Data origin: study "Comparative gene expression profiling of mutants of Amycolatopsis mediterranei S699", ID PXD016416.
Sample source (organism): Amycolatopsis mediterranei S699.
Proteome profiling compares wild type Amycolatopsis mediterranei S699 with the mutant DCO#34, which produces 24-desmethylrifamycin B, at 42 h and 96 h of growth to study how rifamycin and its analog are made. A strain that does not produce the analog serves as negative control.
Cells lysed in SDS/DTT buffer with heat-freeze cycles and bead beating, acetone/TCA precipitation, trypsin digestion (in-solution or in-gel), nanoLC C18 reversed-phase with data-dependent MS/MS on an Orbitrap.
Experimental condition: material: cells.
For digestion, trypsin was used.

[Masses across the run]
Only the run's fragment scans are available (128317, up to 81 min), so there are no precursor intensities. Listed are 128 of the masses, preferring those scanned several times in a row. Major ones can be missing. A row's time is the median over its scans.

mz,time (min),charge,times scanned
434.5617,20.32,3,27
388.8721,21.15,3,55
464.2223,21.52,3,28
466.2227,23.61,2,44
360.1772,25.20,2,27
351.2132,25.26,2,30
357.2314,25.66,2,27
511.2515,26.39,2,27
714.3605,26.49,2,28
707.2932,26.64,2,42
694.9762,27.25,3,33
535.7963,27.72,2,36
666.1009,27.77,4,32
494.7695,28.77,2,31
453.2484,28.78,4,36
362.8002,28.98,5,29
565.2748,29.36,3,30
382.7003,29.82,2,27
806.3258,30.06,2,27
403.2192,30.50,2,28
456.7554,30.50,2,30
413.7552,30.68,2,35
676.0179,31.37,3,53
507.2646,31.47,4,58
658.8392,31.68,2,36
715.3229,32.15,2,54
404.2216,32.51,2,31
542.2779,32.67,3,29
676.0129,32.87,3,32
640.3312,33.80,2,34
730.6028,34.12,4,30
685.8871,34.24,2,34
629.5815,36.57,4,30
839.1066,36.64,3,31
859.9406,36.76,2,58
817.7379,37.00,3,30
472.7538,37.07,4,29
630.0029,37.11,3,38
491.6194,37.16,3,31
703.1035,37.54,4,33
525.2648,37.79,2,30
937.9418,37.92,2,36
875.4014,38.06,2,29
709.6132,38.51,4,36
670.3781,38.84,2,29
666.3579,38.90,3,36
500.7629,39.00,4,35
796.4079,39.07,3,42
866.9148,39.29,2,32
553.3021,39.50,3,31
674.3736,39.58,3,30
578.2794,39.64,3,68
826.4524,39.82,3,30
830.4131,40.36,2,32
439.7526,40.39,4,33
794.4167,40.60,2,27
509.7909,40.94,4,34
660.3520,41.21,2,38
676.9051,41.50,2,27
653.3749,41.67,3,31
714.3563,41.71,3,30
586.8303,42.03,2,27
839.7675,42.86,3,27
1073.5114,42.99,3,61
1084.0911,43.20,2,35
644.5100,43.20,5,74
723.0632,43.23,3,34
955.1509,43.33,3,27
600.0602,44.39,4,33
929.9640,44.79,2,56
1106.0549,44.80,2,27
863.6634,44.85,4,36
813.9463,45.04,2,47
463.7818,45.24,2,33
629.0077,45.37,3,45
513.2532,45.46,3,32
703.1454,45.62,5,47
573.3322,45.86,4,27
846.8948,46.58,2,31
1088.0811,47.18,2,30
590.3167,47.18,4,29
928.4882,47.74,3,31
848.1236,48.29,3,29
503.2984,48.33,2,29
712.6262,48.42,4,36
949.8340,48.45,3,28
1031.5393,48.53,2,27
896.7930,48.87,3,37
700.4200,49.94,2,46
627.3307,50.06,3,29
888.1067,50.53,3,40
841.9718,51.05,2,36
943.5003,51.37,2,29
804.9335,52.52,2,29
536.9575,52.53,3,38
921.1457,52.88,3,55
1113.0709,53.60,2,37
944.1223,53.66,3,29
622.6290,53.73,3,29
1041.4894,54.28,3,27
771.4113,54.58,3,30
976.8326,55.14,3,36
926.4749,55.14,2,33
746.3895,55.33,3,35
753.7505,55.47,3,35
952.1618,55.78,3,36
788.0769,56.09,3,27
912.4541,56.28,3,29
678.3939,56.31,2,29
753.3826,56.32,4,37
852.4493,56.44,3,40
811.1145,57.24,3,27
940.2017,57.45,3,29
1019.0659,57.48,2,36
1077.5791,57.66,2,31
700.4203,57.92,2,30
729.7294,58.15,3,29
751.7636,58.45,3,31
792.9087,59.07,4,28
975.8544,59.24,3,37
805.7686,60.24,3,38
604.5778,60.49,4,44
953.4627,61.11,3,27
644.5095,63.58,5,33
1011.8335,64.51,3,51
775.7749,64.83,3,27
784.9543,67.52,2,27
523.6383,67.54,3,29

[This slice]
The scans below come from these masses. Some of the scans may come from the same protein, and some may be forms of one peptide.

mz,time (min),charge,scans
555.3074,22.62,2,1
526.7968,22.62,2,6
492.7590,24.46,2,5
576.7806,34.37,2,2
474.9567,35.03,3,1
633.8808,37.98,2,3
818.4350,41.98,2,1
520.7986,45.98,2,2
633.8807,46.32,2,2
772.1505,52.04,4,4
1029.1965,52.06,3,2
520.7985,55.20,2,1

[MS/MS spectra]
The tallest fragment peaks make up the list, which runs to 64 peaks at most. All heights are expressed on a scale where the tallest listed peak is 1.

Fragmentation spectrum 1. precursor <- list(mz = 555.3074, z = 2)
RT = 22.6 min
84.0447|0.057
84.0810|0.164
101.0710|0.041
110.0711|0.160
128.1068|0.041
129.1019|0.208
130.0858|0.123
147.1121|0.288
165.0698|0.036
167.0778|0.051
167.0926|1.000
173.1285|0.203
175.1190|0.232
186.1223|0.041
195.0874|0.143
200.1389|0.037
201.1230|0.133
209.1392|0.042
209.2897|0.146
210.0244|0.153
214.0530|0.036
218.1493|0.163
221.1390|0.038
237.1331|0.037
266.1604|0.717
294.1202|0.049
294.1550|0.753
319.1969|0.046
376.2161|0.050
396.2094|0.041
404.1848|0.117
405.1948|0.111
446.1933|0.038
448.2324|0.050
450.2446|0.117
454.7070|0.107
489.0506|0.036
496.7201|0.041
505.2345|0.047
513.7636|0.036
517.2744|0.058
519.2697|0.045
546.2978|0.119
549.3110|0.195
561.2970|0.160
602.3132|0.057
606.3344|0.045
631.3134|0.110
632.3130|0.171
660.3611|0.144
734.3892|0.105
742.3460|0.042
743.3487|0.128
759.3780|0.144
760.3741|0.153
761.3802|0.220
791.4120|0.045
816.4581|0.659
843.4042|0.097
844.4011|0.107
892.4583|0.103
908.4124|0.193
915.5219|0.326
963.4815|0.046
Likeliest peptide: H[Carbamidomethyl]VGVVGQGTAK, probability 0.65; else [Carbamidomethyl]-HVGVVGQGTAK, probability 0.20
The fragments leave the site open.
From: Uncharacterized protein (RAM_45390, A0A9R0P731)
Interpreted peaks for the leading candidate:
- imm Q-NH3, 84.04
- imm K-NH3, 84.08
- imm Q, 101.07
- imm H, 110.07
- y1-H2O, 129.10
- y1-NH3, 130.09
- y1, 147.11
- a1, 167.09
- y2-H2O, 200.14
- y2-NH3, 201.12
- y2, 218.15
- a2, 266.16
- b2, 294.16
- y3, 319.20
- y4, 376.22
- b8 2+, 396.21
- b4, 450.24
- precursor-H2O 2+, 546.30
- b5, 549.31
- y6, 561.30
- b6, 606.33
- y7, 660.36
- b7, 734.39
- b8, 791.41
- y9, 816.46
- b9, 892.46
- y10, 915.52

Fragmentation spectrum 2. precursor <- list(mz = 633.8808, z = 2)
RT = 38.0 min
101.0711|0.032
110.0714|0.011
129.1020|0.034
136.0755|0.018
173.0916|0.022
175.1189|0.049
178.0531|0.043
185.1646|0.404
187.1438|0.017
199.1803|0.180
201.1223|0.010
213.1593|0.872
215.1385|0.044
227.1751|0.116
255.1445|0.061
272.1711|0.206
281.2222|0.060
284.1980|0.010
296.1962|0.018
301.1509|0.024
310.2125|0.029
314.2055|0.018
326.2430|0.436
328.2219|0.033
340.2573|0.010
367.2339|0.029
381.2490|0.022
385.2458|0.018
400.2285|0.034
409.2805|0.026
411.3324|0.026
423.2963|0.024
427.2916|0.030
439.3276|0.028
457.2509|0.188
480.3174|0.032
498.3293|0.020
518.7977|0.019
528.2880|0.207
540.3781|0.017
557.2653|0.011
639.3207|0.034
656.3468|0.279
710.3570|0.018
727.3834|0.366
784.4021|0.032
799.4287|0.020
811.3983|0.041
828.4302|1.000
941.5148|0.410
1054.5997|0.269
Likeliest peptide: VLLITAQAGQPR, probability 0.99
From: Uncharacterized protein (RAM_45390, A0A9R0P731)
Interpreted peaks:
- imm Q, 101.07
- internal TA, 173.09
- y1, 175.12
- a2, 185.16
- internal IT-CO, 187.14
- internal LL-CO, 199.18
- b2, 213.16
- internal IT, 215.14
- internal LL, 227.18
- y2-NH3, 255.14
- y2, 272.17
- internal TAQ, 301.15
- internal LIT-H2O, 310.21
- b3, 326.24
- internal LIT, 328.22
- internal LLI, 340.26
- y3, 400.23
- a4, 411.33
- b4, 439.33
- y4, 457.25
- y10-H2O 2+, 518.80
- y5, 528.29
- b5, 540.38
- y6-NH3, 639.32
- y6, 656.35
- y7-NH3, 710.36
- y7, 727.38
- y8-NH3, 811.40
- y8, 828.43
- y9, 941.51
- y10, 1054.60

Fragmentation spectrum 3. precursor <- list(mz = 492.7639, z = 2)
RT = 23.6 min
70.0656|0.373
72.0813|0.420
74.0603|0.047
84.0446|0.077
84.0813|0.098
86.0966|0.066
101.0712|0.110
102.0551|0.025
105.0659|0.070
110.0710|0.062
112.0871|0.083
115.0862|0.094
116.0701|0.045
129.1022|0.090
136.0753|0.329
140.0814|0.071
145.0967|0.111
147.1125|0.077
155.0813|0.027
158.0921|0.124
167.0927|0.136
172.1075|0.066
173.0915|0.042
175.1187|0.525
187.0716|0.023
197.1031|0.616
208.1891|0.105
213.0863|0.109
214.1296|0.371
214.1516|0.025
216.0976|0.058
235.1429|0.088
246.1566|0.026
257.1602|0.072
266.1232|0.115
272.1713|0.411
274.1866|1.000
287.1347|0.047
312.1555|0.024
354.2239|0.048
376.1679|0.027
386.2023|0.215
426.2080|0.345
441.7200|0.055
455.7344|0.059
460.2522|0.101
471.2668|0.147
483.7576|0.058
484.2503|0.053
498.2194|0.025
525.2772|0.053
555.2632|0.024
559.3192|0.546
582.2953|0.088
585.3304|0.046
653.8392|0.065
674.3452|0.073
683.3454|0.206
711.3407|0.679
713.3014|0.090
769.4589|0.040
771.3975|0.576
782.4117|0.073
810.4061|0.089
Likeliest peptide: GRPDVGEVR, probability 0.99
From: Uncharacterized protein (RAM_45390, A0A9R0P731)
Interpreted peaks:
- imm P, 70.07
- imm V, 72.08
- imm E-H2O, 84.04
- imm E, 102.06
- imm R-NH3, 112.09
- y1-NH3, 158.09
- y1, 175.12
- internal GE, 187.07
- b2-NH3, 197.10
- internal PD, 213.09
- b2, 214.13
- y2-NH3, 257.16
- y2, 274.19
- internal PDV, 312.16
- y7 2+, 386.20
- b4, 426.21
- y4, 460.25
- precursor-H2O 2+, 483.76
- precursor-NH3 2+, 484.25
- internal PDVGE, 498.22
- b5, 525.28
- y5, 559.32
- b6, 582.30
- y6, 674.35
- a7, 683.35
- b7, 711.34
- y7, 771.40
- a8, 782.41
- b8, 810.41

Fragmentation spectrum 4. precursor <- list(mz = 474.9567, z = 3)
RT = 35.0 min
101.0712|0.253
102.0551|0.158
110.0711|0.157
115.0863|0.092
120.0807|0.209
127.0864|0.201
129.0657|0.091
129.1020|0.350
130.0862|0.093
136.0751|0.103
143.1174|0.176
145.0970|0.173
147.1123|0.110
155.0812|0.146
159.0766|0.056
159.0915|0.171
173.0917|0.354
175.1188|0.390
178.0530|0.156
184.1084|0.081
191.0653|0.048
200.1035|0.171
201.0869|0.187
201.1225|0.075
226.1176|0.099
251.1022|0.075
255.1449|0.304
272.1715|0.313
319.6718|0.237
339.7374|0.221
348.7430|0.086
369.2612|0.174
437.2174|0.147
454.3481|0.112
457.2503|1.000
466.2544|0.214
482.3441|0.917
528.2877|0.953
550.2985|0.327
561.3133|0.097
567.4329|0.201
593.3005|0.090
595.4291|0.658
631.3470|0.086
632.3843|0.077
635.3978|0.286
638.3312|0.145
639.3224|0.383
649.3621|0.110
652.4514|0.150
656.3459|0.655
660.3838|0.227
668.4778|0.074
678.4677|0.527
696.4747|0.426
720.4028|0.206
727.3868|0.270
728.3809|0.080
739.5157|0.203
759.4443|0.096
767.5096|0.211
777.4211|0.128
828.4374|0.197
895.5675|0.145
Against scan 2, this peptide measures about 156.10 Da heavier. Recurring here: that scan's y1, y2, y4, y5, y6, y7 and y8. Moved by the same mass: that scan's b2 to 369.26 (b3 here), b3 to 482.34 (b4 here), b4 to 595.43 (b5 here), b5 to 696.47 (b6 here).
Likeliest peptide: RVLLITAQAGQPR, probability 0.99
From: Uncharacterized protein (RAM_45390, A0A9R0P731)
Interpreted peaks:
- imm Q, 101.07
- b2-NH3 2+, 120.08
- internal AG, 129.07
- internal TA-CO, 145.10
- internal TA-H2O, 155.08
- internal TA, 173.09
- y1, 175.12
- internal AQ, 200.10
- internal QP, 226.12
- y2-NH3, 255.14
- y2, 272.17
- b6-H2O 2+, 339.74
- b6 2+, 348.74
- b3, 369.26
- a4, 454.35
- y4, 457.25
- b4, 482.34
- y5, 528.29
- a5, 567.43
- b5, 595.43
- y6-NH3, 639.32
- y6, 656.35
- a6, 668.48
- b6-H2O, 678.47
- b6, 696.47
- y7, 727.39
- a7, 739.52
- b7, 767.51
- y8, 828.44
- b8, 895.57

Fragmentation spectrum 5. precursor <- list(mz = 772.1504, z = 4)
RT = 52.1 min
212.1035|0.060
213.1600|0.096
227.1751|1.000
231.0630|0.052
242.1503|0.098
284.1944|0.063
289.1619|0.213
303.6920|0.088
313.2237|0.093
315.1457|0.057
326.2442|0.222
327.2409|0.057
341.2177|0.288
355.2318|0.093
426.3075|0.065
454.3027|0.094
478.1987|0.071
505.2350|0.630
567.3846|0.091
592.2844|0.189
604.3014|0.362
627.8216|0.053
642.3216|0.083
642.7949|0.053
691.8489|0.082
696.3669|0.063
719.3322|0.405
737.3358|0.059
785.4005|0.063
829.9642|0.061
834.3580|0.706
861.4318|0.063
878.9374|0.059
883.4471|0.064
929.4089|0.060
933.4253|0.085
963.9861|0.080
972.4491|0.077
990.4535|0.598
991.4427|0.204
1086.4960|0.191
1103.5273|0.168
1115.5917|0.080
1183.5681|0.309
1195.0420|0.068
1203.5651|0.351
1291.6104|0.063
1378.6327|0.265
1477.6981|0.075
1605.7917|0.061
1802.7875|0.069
Likeliest peptide: LLVAGLIPHGADWHQVSSTLGVDDVSENR, probability 0.99
From: Uncharacterized protein (RAM_45390, A0A9R0P731)
Interpreted peaks:
- internal LV, 213.16
- b2, 227.18
- internal DD, 231.06
- internal AGL, 242.15
- internal LVA, 284.19
- y2, 289.16
- b3, 326.24
- internal LVAG, 341.22
- internal AGLI, 355.23
- a5, 426.31
- b5, 454.30
- y4, 505.24
- b6, 567.38
- y5, 604.30
- y6, 719.33
- y7, 834.36
- y8, 933.43
- y9-H2O, 972.45
- y9, 990.45
- y20 2+, 1086.50
- y10, 1103.53
- y22-NH3 2+, 1195.04
- y22 2+, 1203.57
- y12, 1291.61
- y13, 1378.63
- y14, 1477.70
- y15, 1605.79

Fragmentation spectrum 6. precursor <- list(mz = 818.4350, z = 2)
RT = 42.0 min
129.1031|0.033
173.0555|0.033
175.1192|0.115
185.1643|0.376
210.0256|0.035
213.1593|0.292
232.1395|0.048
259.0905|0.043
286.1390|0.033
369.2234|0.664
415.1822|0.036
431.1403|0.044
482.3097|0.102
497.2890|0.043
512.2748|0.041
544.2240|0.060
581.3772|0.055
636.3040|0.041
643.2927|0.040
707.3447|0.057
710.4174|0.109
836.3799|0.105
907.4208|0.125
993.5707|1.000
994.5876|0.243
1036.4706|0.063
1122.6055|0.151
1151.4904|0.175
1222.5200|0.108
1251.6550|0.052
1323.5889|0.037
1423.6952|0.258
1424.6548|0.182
Likeliest peptide: VLGDEEPSVEVIPPR, probability 0.99
From: Uncharacterized protein (RAM_45390, A0A9R0P731)
Interpreted peaks:
- internal GD, 173.06
- y1, 175.12
- a2, 185.16
- b2, 213.16
- internal EE, 259.09
- internal LGD, 286.14
- y3, 369.22
- internal LGDE, 415.18
- internal GDEE, 431.14
- y4, 482.31
- y9 2+, 497.29
- y5, 581.38
- b6, 643.29
- y6, 710.42
- y9, 993.57
- y10, 1122.61
- y11, 1251.66
- y13, 1423.70
Looks chimeric with: LVTTADEAEAAFADGR, charge 2, m/z 818.90; its peaks: y2 232.14, y6 636.30, y7 707.34, y9 907.42, y10 1036.47, y11 1151.49

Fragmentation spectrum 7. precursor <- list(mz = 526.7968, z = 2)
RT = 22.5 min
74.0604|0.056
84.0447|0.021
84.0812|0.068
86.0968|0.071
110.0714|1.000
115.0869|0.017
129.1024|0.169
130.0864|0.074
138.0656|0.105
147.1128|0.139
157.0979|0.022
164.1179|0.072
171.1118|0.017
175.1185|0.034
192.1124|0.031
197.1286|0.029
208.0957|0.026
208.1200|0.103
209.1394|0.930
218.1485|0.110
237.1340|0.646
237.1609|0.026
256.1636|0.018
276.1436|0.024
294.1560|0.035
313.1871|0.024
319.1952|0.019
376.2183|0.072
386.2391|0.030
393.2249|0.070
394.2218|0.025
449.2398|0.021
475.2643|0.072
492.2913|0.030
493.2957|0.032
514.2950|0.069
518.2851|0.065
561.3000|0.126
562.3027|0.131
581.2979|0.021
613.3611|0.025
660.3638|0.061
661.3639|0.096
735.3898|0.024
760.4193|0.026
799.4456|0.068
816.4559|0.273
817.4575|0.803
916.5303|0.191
Likeliest peptide: HVGVVGQGTAK, probability 0.99
From: Uncharacterized protein (RAM_45390, A0A9R0P731)
Interpreted peaks:
- imm T, 74.06
- imm Q-NH3, 84.04
- imm K-NH3, 84.08
- imm H, 110.07
- y1-H2O, 129.10
- y1-NH3, 130.09
- y1, 147.11
- internal VG, 157.10
- a2, 209.14
- y2, 218.15
- b2, 237.13
- internal VGV, 256.16
- b3-H2O, 276.14
- b3, 294.16
- internal GVVG, 313.19
- y3, 319.20
- y4, 376.22
- b4, 393.22
- b5, 492.29
- precursor-NH3 2+, 518.29
- y6, 561.30
- y7, 660.36
- y9, 816.46

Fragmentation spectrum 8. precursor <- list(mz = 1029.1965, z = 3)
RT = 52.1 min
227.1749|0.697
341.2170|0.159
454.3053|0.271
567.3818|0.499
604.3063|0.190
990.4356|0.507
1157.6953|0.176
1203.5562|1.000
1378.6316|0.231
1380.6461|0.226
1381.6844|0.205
The same neutral mass as scan 5, at another charge and at about the same time. Recurring here: scan 5's b2, b5, b6, y5, y9, y13 and y22 2+.
Likeliest peptide: LLVAGLIPHGADWHQVSSTLGVDDVSENR, probability 0.90
From: Uncharacterized protein (RAM_45390, A0A9R0P731)
Interpreted peaks:
- b2, 227.17
- internal LVAG, 341.22
- b5, 454.31
- b6, 567.38
- y5, 604.31
- y9, 990.44
- y22 2+, 1203.56
- y13, 1378.63
- y26 2+, 1380.65

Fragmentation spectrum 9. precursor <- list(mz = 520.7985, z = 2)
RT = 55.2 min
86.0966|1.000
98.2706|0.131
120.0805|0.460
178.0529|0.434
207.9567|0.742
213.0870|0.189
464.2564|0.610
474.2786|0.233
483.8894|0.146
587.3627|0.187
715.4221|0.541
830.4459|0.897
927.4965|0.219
Likeliest peptide: LPDQLLWR, probability 0.99
From: Uncharacterized protein (RAM_45390, A0A9R0P731)
Interpreted peaks:
- imm L/I, 86.10
- internal PD, 213.09
- y7 2+, 464.26
- y3, 474.28
- y4, 587.36
- y5, 715.42
- y6, 830.45
- y7, 927.50

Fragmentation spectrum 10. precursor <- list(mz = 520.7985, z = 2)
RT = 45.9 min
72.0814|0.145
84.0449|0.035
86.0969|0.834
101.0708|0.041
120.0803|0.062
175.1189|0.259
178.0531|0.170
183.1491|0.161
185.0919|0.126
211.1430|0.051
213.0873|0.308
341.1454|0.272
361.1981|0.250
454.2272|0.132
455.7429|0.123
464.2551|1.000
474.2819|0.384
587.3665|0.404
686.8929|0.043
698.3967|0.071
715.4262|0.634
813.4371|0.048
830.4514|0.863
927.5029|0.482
Same precursor as scan 9, but 9 min earlier. Shared peaks include that scan's y3, y4, y5, y6, y7 and y7 2+.
Likeliest peptide: LPDQLLWR, probability 0.99
From: Uncharacterized protein (RAM_45390, A0A9R0P731)
Interpreted peaks:
- imm Q-NH3, 84.04
- imm L/I, 86.10
- imm Q, 101.07
- y1, 175.12
- a2, 183.15
- internal PD-CO, 185.09
- b2, 211.14
- internal PD, 213.09
- internal PDQ, 341.15
- y2, 361.20
- b4, 454.23
- y7-NH3 2+, 455.74
- y7 2+, 464.26
- y3, 474.28
- y4, 587.37
- y5-NH3, 698.40
- y5, 715.43
- y6, 830.45
- y7, 927.50

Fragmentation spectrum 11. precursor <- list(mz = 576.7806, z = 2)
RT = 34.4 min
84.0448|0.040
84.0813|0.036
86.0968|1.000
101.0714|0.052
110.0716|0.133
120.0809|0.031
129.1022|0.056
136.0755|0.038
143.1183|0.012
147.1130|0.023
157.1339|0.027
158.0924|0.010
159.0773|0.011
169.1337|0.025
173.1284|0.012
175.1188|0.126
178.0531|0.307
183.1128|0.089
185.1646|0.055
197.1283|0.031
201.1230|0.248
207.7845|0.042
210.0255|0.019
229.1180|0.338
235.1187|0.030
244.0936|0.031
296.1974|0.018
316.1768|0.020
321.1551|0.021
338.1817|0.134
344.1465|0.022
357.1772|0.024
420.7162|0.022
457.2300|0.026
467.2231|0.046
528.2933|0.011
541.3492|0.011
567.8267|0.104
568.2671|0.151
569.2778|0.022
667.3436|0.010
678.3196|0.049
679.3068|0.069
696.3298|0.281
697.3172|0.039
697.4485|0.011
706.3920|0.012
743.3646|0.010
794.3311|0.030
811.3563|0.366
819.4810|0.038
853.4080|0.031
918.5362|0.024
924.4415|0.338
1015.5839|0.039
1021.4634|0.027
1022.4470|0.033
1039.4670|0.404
Likeliest peptide: IDLDQTEYR, probability 0.99
From: Uncharacterized protein (RAM_45390, A0A9R0P731)
Interpreted peaks:
- imm E-H2O, 84.04
- imm L/I, 86.10
- imm Q, 101.07
- imm Y, 136.08
- y1-NH3, 158.09
- y1, 175.12
- a2, 201.12
- b2, 229.12
- internal DQ, 244.09
- y2-NH3, 321.16
- y2, 338.18
- internal DLD, 344.15
- internal LDQ, 357.18
- b4, 457.23
- y3, 467.22
- y4, 568.27
- y5-H2O, 678.32
- y5-NH3, 679.31
- y5, 696.33
- y6-NH3, 794.33
- y6, 811.36
- y7, 924.44
- y8-H2O, 1021.46
- y8-NH3, 1022.45
- y8, 1039.47

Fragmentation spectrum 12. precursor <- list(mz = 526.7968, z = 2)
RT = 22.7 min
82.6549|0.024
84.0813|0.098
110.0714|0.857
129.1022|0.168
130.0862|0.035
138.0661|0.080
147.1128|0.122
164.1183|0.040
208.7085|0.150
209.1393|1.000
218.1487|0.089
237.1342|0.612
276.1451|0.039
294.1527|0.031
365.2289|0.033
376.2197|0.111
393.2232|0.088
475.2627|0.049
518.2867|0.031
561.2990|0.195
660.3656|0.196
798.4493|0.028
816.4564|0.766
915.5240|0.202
The same precursor as scan 7 and at about the same time. Shared peaks include scan 7's b3, b4, y1, y2, y4, y6, y7 and y9.
Likeliest peptide: HVGVVGQGTAK, probability 0.99
From: Uncharacterized protein (RAM_45390, A0A9R0P731)
Interpreted peaks:
- imm K-NH3, 84.08
- imm H, 110.07
- y1-H2O, 129.10
- y1-NH3, 130.09
- y1, 147.11
- a2, 209.14
- y2, 218.15
- b2, 237.13
- b3-H2O, 276.15
- b3, 294.15
- a4, 365.23
- y4, 376.22
- b4, 393.22
- precursor-NH3 2+, 518.29
- y6, 561.30
- y7, 660.37
- y9-H2O, 798.45
- y9, 816.46
- y10, 915.52

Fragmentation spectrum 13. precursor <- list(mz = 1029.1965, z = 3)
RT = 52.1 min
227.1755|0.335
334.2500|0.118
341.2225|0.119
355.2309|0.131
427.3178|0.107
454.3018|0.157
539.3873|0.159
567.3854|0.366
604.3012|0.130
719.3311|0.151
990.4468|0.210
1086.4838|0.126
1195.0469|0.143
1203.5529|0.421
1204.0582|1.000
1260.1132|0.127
Same precursor as scan 8 and at about the same time. Shared peaks include scan 8's b2, b5, b6, y5, y9 and y22 2+.
Likeliest peptide: LLVAGLIPHGADWHQVSSTLGVDDVSENR, probability 0.90
From: Uncharacterized protein (RAM_45390, A0A9R0P731)
Interpreted peaks:
- b2, 227.18
- internal AGLI, 355.23
- b5, 454.30
- a6, 539.39
- b6, 567.39
- y5, 604.30
- y6, 719.33
- y9, 990.45
- y22-NH3 2+, 1195.05
- y22 2+, 1203.55
- y22 2+ iso1, 1204.06

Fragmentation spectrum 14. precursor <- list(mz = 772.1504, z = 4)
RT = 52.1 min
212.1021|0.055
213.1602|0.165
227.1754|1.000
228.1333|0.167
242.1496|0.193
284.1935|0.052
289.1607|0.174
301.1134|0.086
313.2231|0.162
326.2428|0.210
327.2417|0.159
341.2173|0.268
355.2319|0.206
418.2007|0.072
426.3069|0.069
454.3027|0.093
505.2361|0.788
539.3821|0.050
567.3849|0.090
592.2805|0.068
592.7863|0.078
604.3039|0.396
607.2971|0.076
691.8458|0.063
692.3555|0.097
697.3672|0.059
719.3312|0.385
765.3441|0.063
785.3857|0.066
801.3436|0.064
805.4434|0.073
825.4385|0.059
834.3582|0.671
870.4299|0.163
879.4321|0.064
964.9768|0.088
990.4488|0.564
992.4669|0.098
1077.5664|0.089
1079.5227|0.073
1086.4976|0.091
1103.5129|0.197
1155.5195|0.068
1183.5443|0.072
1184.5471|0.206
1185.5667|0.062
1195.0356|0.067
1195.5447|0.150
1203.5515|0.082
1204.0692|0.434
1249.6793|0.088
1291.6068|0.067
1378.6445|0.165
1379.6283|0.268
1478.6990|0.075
The same precursor as scan 5 and at about the same time. The peaks in common include scan 5's y5, y6, y7, y9, y12, y13, y20 2+ and y22 2+.
Likeliest peptide: LLVAGLIPHGADWHQVSSTLGVDDVSENR, probability 0.99
From: Uncharacterized protein (RAM_45390, A0A9R0P731)
Interpreted peaks:
- internal LV, 213.16
- b2, 227.18
- internal QV, 228.13
- internal AGL, 242.15
- y2, 289.16
- b3, 326.24
- internal LVAG, 341.22
- internal AGLI, 355.23
- y3, 418.20
- a5, 426.31
- b5, 454.30
- y4, 505.24
- b6, 567.38
- y5, 604.30
- y6, 719.33
- y7, 834.36
- y9, 990.45
- y20 2+, 1086.50
- y22-NH3 2+, 1195.04
- y22-NH3 2+ iso1, 1195.54
- y22 2+, 1203.55
- y12, 1291.61
- y13, 1378.64

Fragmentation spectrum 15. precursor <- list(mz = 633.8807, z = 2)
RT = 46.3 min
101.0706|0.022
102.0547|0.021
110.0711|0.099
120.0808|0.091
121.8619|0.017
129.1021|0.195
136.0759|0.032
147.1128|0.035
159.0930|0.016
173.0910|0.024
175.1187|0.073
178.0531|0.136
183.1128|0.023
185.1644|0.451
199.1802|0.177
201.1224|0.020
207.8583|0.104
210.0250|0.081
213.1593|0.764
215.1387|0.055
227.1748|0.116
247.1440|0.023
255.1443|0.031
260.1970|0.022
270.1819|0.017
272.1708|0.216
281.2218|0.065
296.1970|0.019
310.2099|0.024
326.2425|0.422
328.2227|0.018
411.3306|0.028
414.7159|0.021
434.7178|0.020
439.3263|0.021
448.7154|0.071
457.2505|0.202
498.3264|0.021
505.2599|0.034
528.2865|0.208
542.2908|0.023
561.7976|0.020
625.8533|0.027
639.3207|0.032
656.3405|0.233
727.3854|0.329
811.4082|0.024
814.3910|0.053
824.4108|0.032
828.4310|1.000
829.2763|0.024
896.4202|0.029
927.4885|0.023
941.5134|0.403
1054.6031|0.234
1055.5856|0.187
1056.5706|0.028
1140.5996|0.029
Same precursor as scan 2, but 8 min later. Recurring here: that scan's y2, y4, y5, y6, y7, y8, y9 and y10.
Likeliest peptide: VLLITAQAGQPR, probability 0.99
From: Uncharacterized protein (RAM_45390, A0A9R0P731)
Interpreted peaks:
- imm Q, 101.07
- internal TA, 173.09
- y1, 175.12
- a2, 185.16
- internal LL-CO, 199.18
- b2, 213.16
- internal IT, 215.14
- internal LL, 227.17
- y2-NH3, 255.14
- y2, 272.17
- internal LIT-H2O, 310.21
- b3, 326.24
- internal LIT, 328.22
- a4, 411.33
- y8 2+, 414.72
- b4, 439.33
- y4, 457.25
- y5, 528.29
- y6-NH3, 639.32
- y6, 656.34
- y7, 727.39
- y8-NH3, 811.41
- y8, 828.43
- y9, 941.51
- y10, 1054.60

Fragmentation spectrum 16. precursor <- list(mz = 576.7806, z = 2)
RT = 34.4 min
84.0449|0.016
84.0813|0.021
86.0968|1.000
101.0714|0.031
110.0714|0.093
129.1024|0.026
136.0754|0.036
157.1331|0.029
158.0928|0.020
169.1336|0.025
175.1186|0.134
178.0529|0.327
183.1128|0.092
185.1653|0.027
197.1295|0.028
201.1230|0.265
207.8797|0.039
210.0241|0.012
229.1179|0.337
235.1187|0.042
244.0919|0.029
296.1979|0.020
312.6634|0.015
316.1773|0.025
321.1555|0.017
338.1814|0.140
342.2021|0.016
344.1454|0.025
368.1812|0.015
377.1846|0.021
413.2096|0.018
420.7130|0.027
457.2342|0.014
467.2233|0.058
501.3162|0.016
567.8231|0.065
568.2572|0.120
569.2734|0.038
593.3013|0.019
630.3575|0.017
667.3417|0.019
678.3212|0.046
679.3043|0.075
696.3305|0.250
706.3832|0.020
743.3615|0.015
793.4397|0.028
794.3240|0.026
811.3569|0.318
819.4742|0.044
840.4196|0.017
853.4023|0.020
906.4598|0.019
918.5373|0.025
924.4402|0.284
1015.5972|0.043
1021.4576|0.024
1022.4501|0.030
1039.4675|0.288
The same precursor as scan 11 and at about the same time. Recurring here: scan 11's b2, y1, y2, y3, y5, y6, y7 and y8.
Likeliest peptide: IDLDQTEYR, probability 0.99
From: Uncharacterized protein (RAM_45390, A0A9R0P731)
Interpreted peaks:
- imm E-H2O, 84.04
- imm L/I, 86.10
- imm Q, 101.07
- imm Y, 136.08
- y1-NH3, 158.09
- y1, 175.12
- a2, 201.12
- b2, 229.12
- internal DQ, 244.09
- y2-NH3, 321.16
- y2, 338.18
- b3, 342.20
- internal DLD, 344.15
- y3, 467.22
- y5-H2O, 678.32
- y5-NH3, 679.30
- y5, 696.33
- y6-NH3, 794.32
- y6, 811.36
- y7, 924.44
- y8-H2O, 1021.46
- y8-NH3, 1022.45
- y8, 1039.47

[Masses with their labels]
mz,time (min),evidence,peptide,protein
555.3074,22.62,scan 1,H[Carbamidomethyl]VGVVGQGTAK (site uncertain),Uncharacterized protein (A0A9R0P731)
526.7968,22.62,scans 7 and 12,HVGVVGQGTAK,Uncharacterized protein (A0A9R0P731)
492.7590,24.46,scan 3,GRPDVGEVR,Uncharacterized protein (A0A9R0P731)
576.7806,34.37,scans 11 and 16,IDLDQTEYR,Uncharacterized protein (A0A9R0P731)
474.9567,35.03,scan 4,RVLLITAQAGQPR,Uncharacterized protein (A0A9R0P731)
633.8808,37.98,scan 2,VLLITAQAGQPR,Uncharacterized protein (A0A9R0P731)
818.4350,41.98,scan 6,VLGDEEPSVEVIPPR,Uncharacterized protein (A0A9R0P731)
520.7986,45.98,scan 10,LPDQLLWR,Uncharacterized protein (A0A9R0P731)
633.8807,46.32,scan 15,VLLITAQAGQPR,Uncharacterized protein (A0A9R0P731)
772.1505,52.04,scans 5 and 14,LLVAGLIPHGADWHQVSSTLGVDDVSENR,Uncharacterized protein (A0A9R0P731)
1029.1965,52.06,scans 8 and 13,LLVAGLIPHGADWHQVSSTLGVDDVSENR,Uncharacterized protein (A0A9R0P731)
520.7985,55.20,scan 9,LPDQLLWR,Uncharacterized protein (A0A9R0P731)

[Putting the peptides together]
- Scans 1, 2, 3, 4, 5, 6, 7, 8, 9, 10, 11, 12, 13, 14, 15 and 16: 8 peptides of Uncharacterized protein (RAM_45390, A0A9R0P731). These scans cover residues 20-27, 53-90, 117-125, 130-153 and 164-178 of its 208 residues.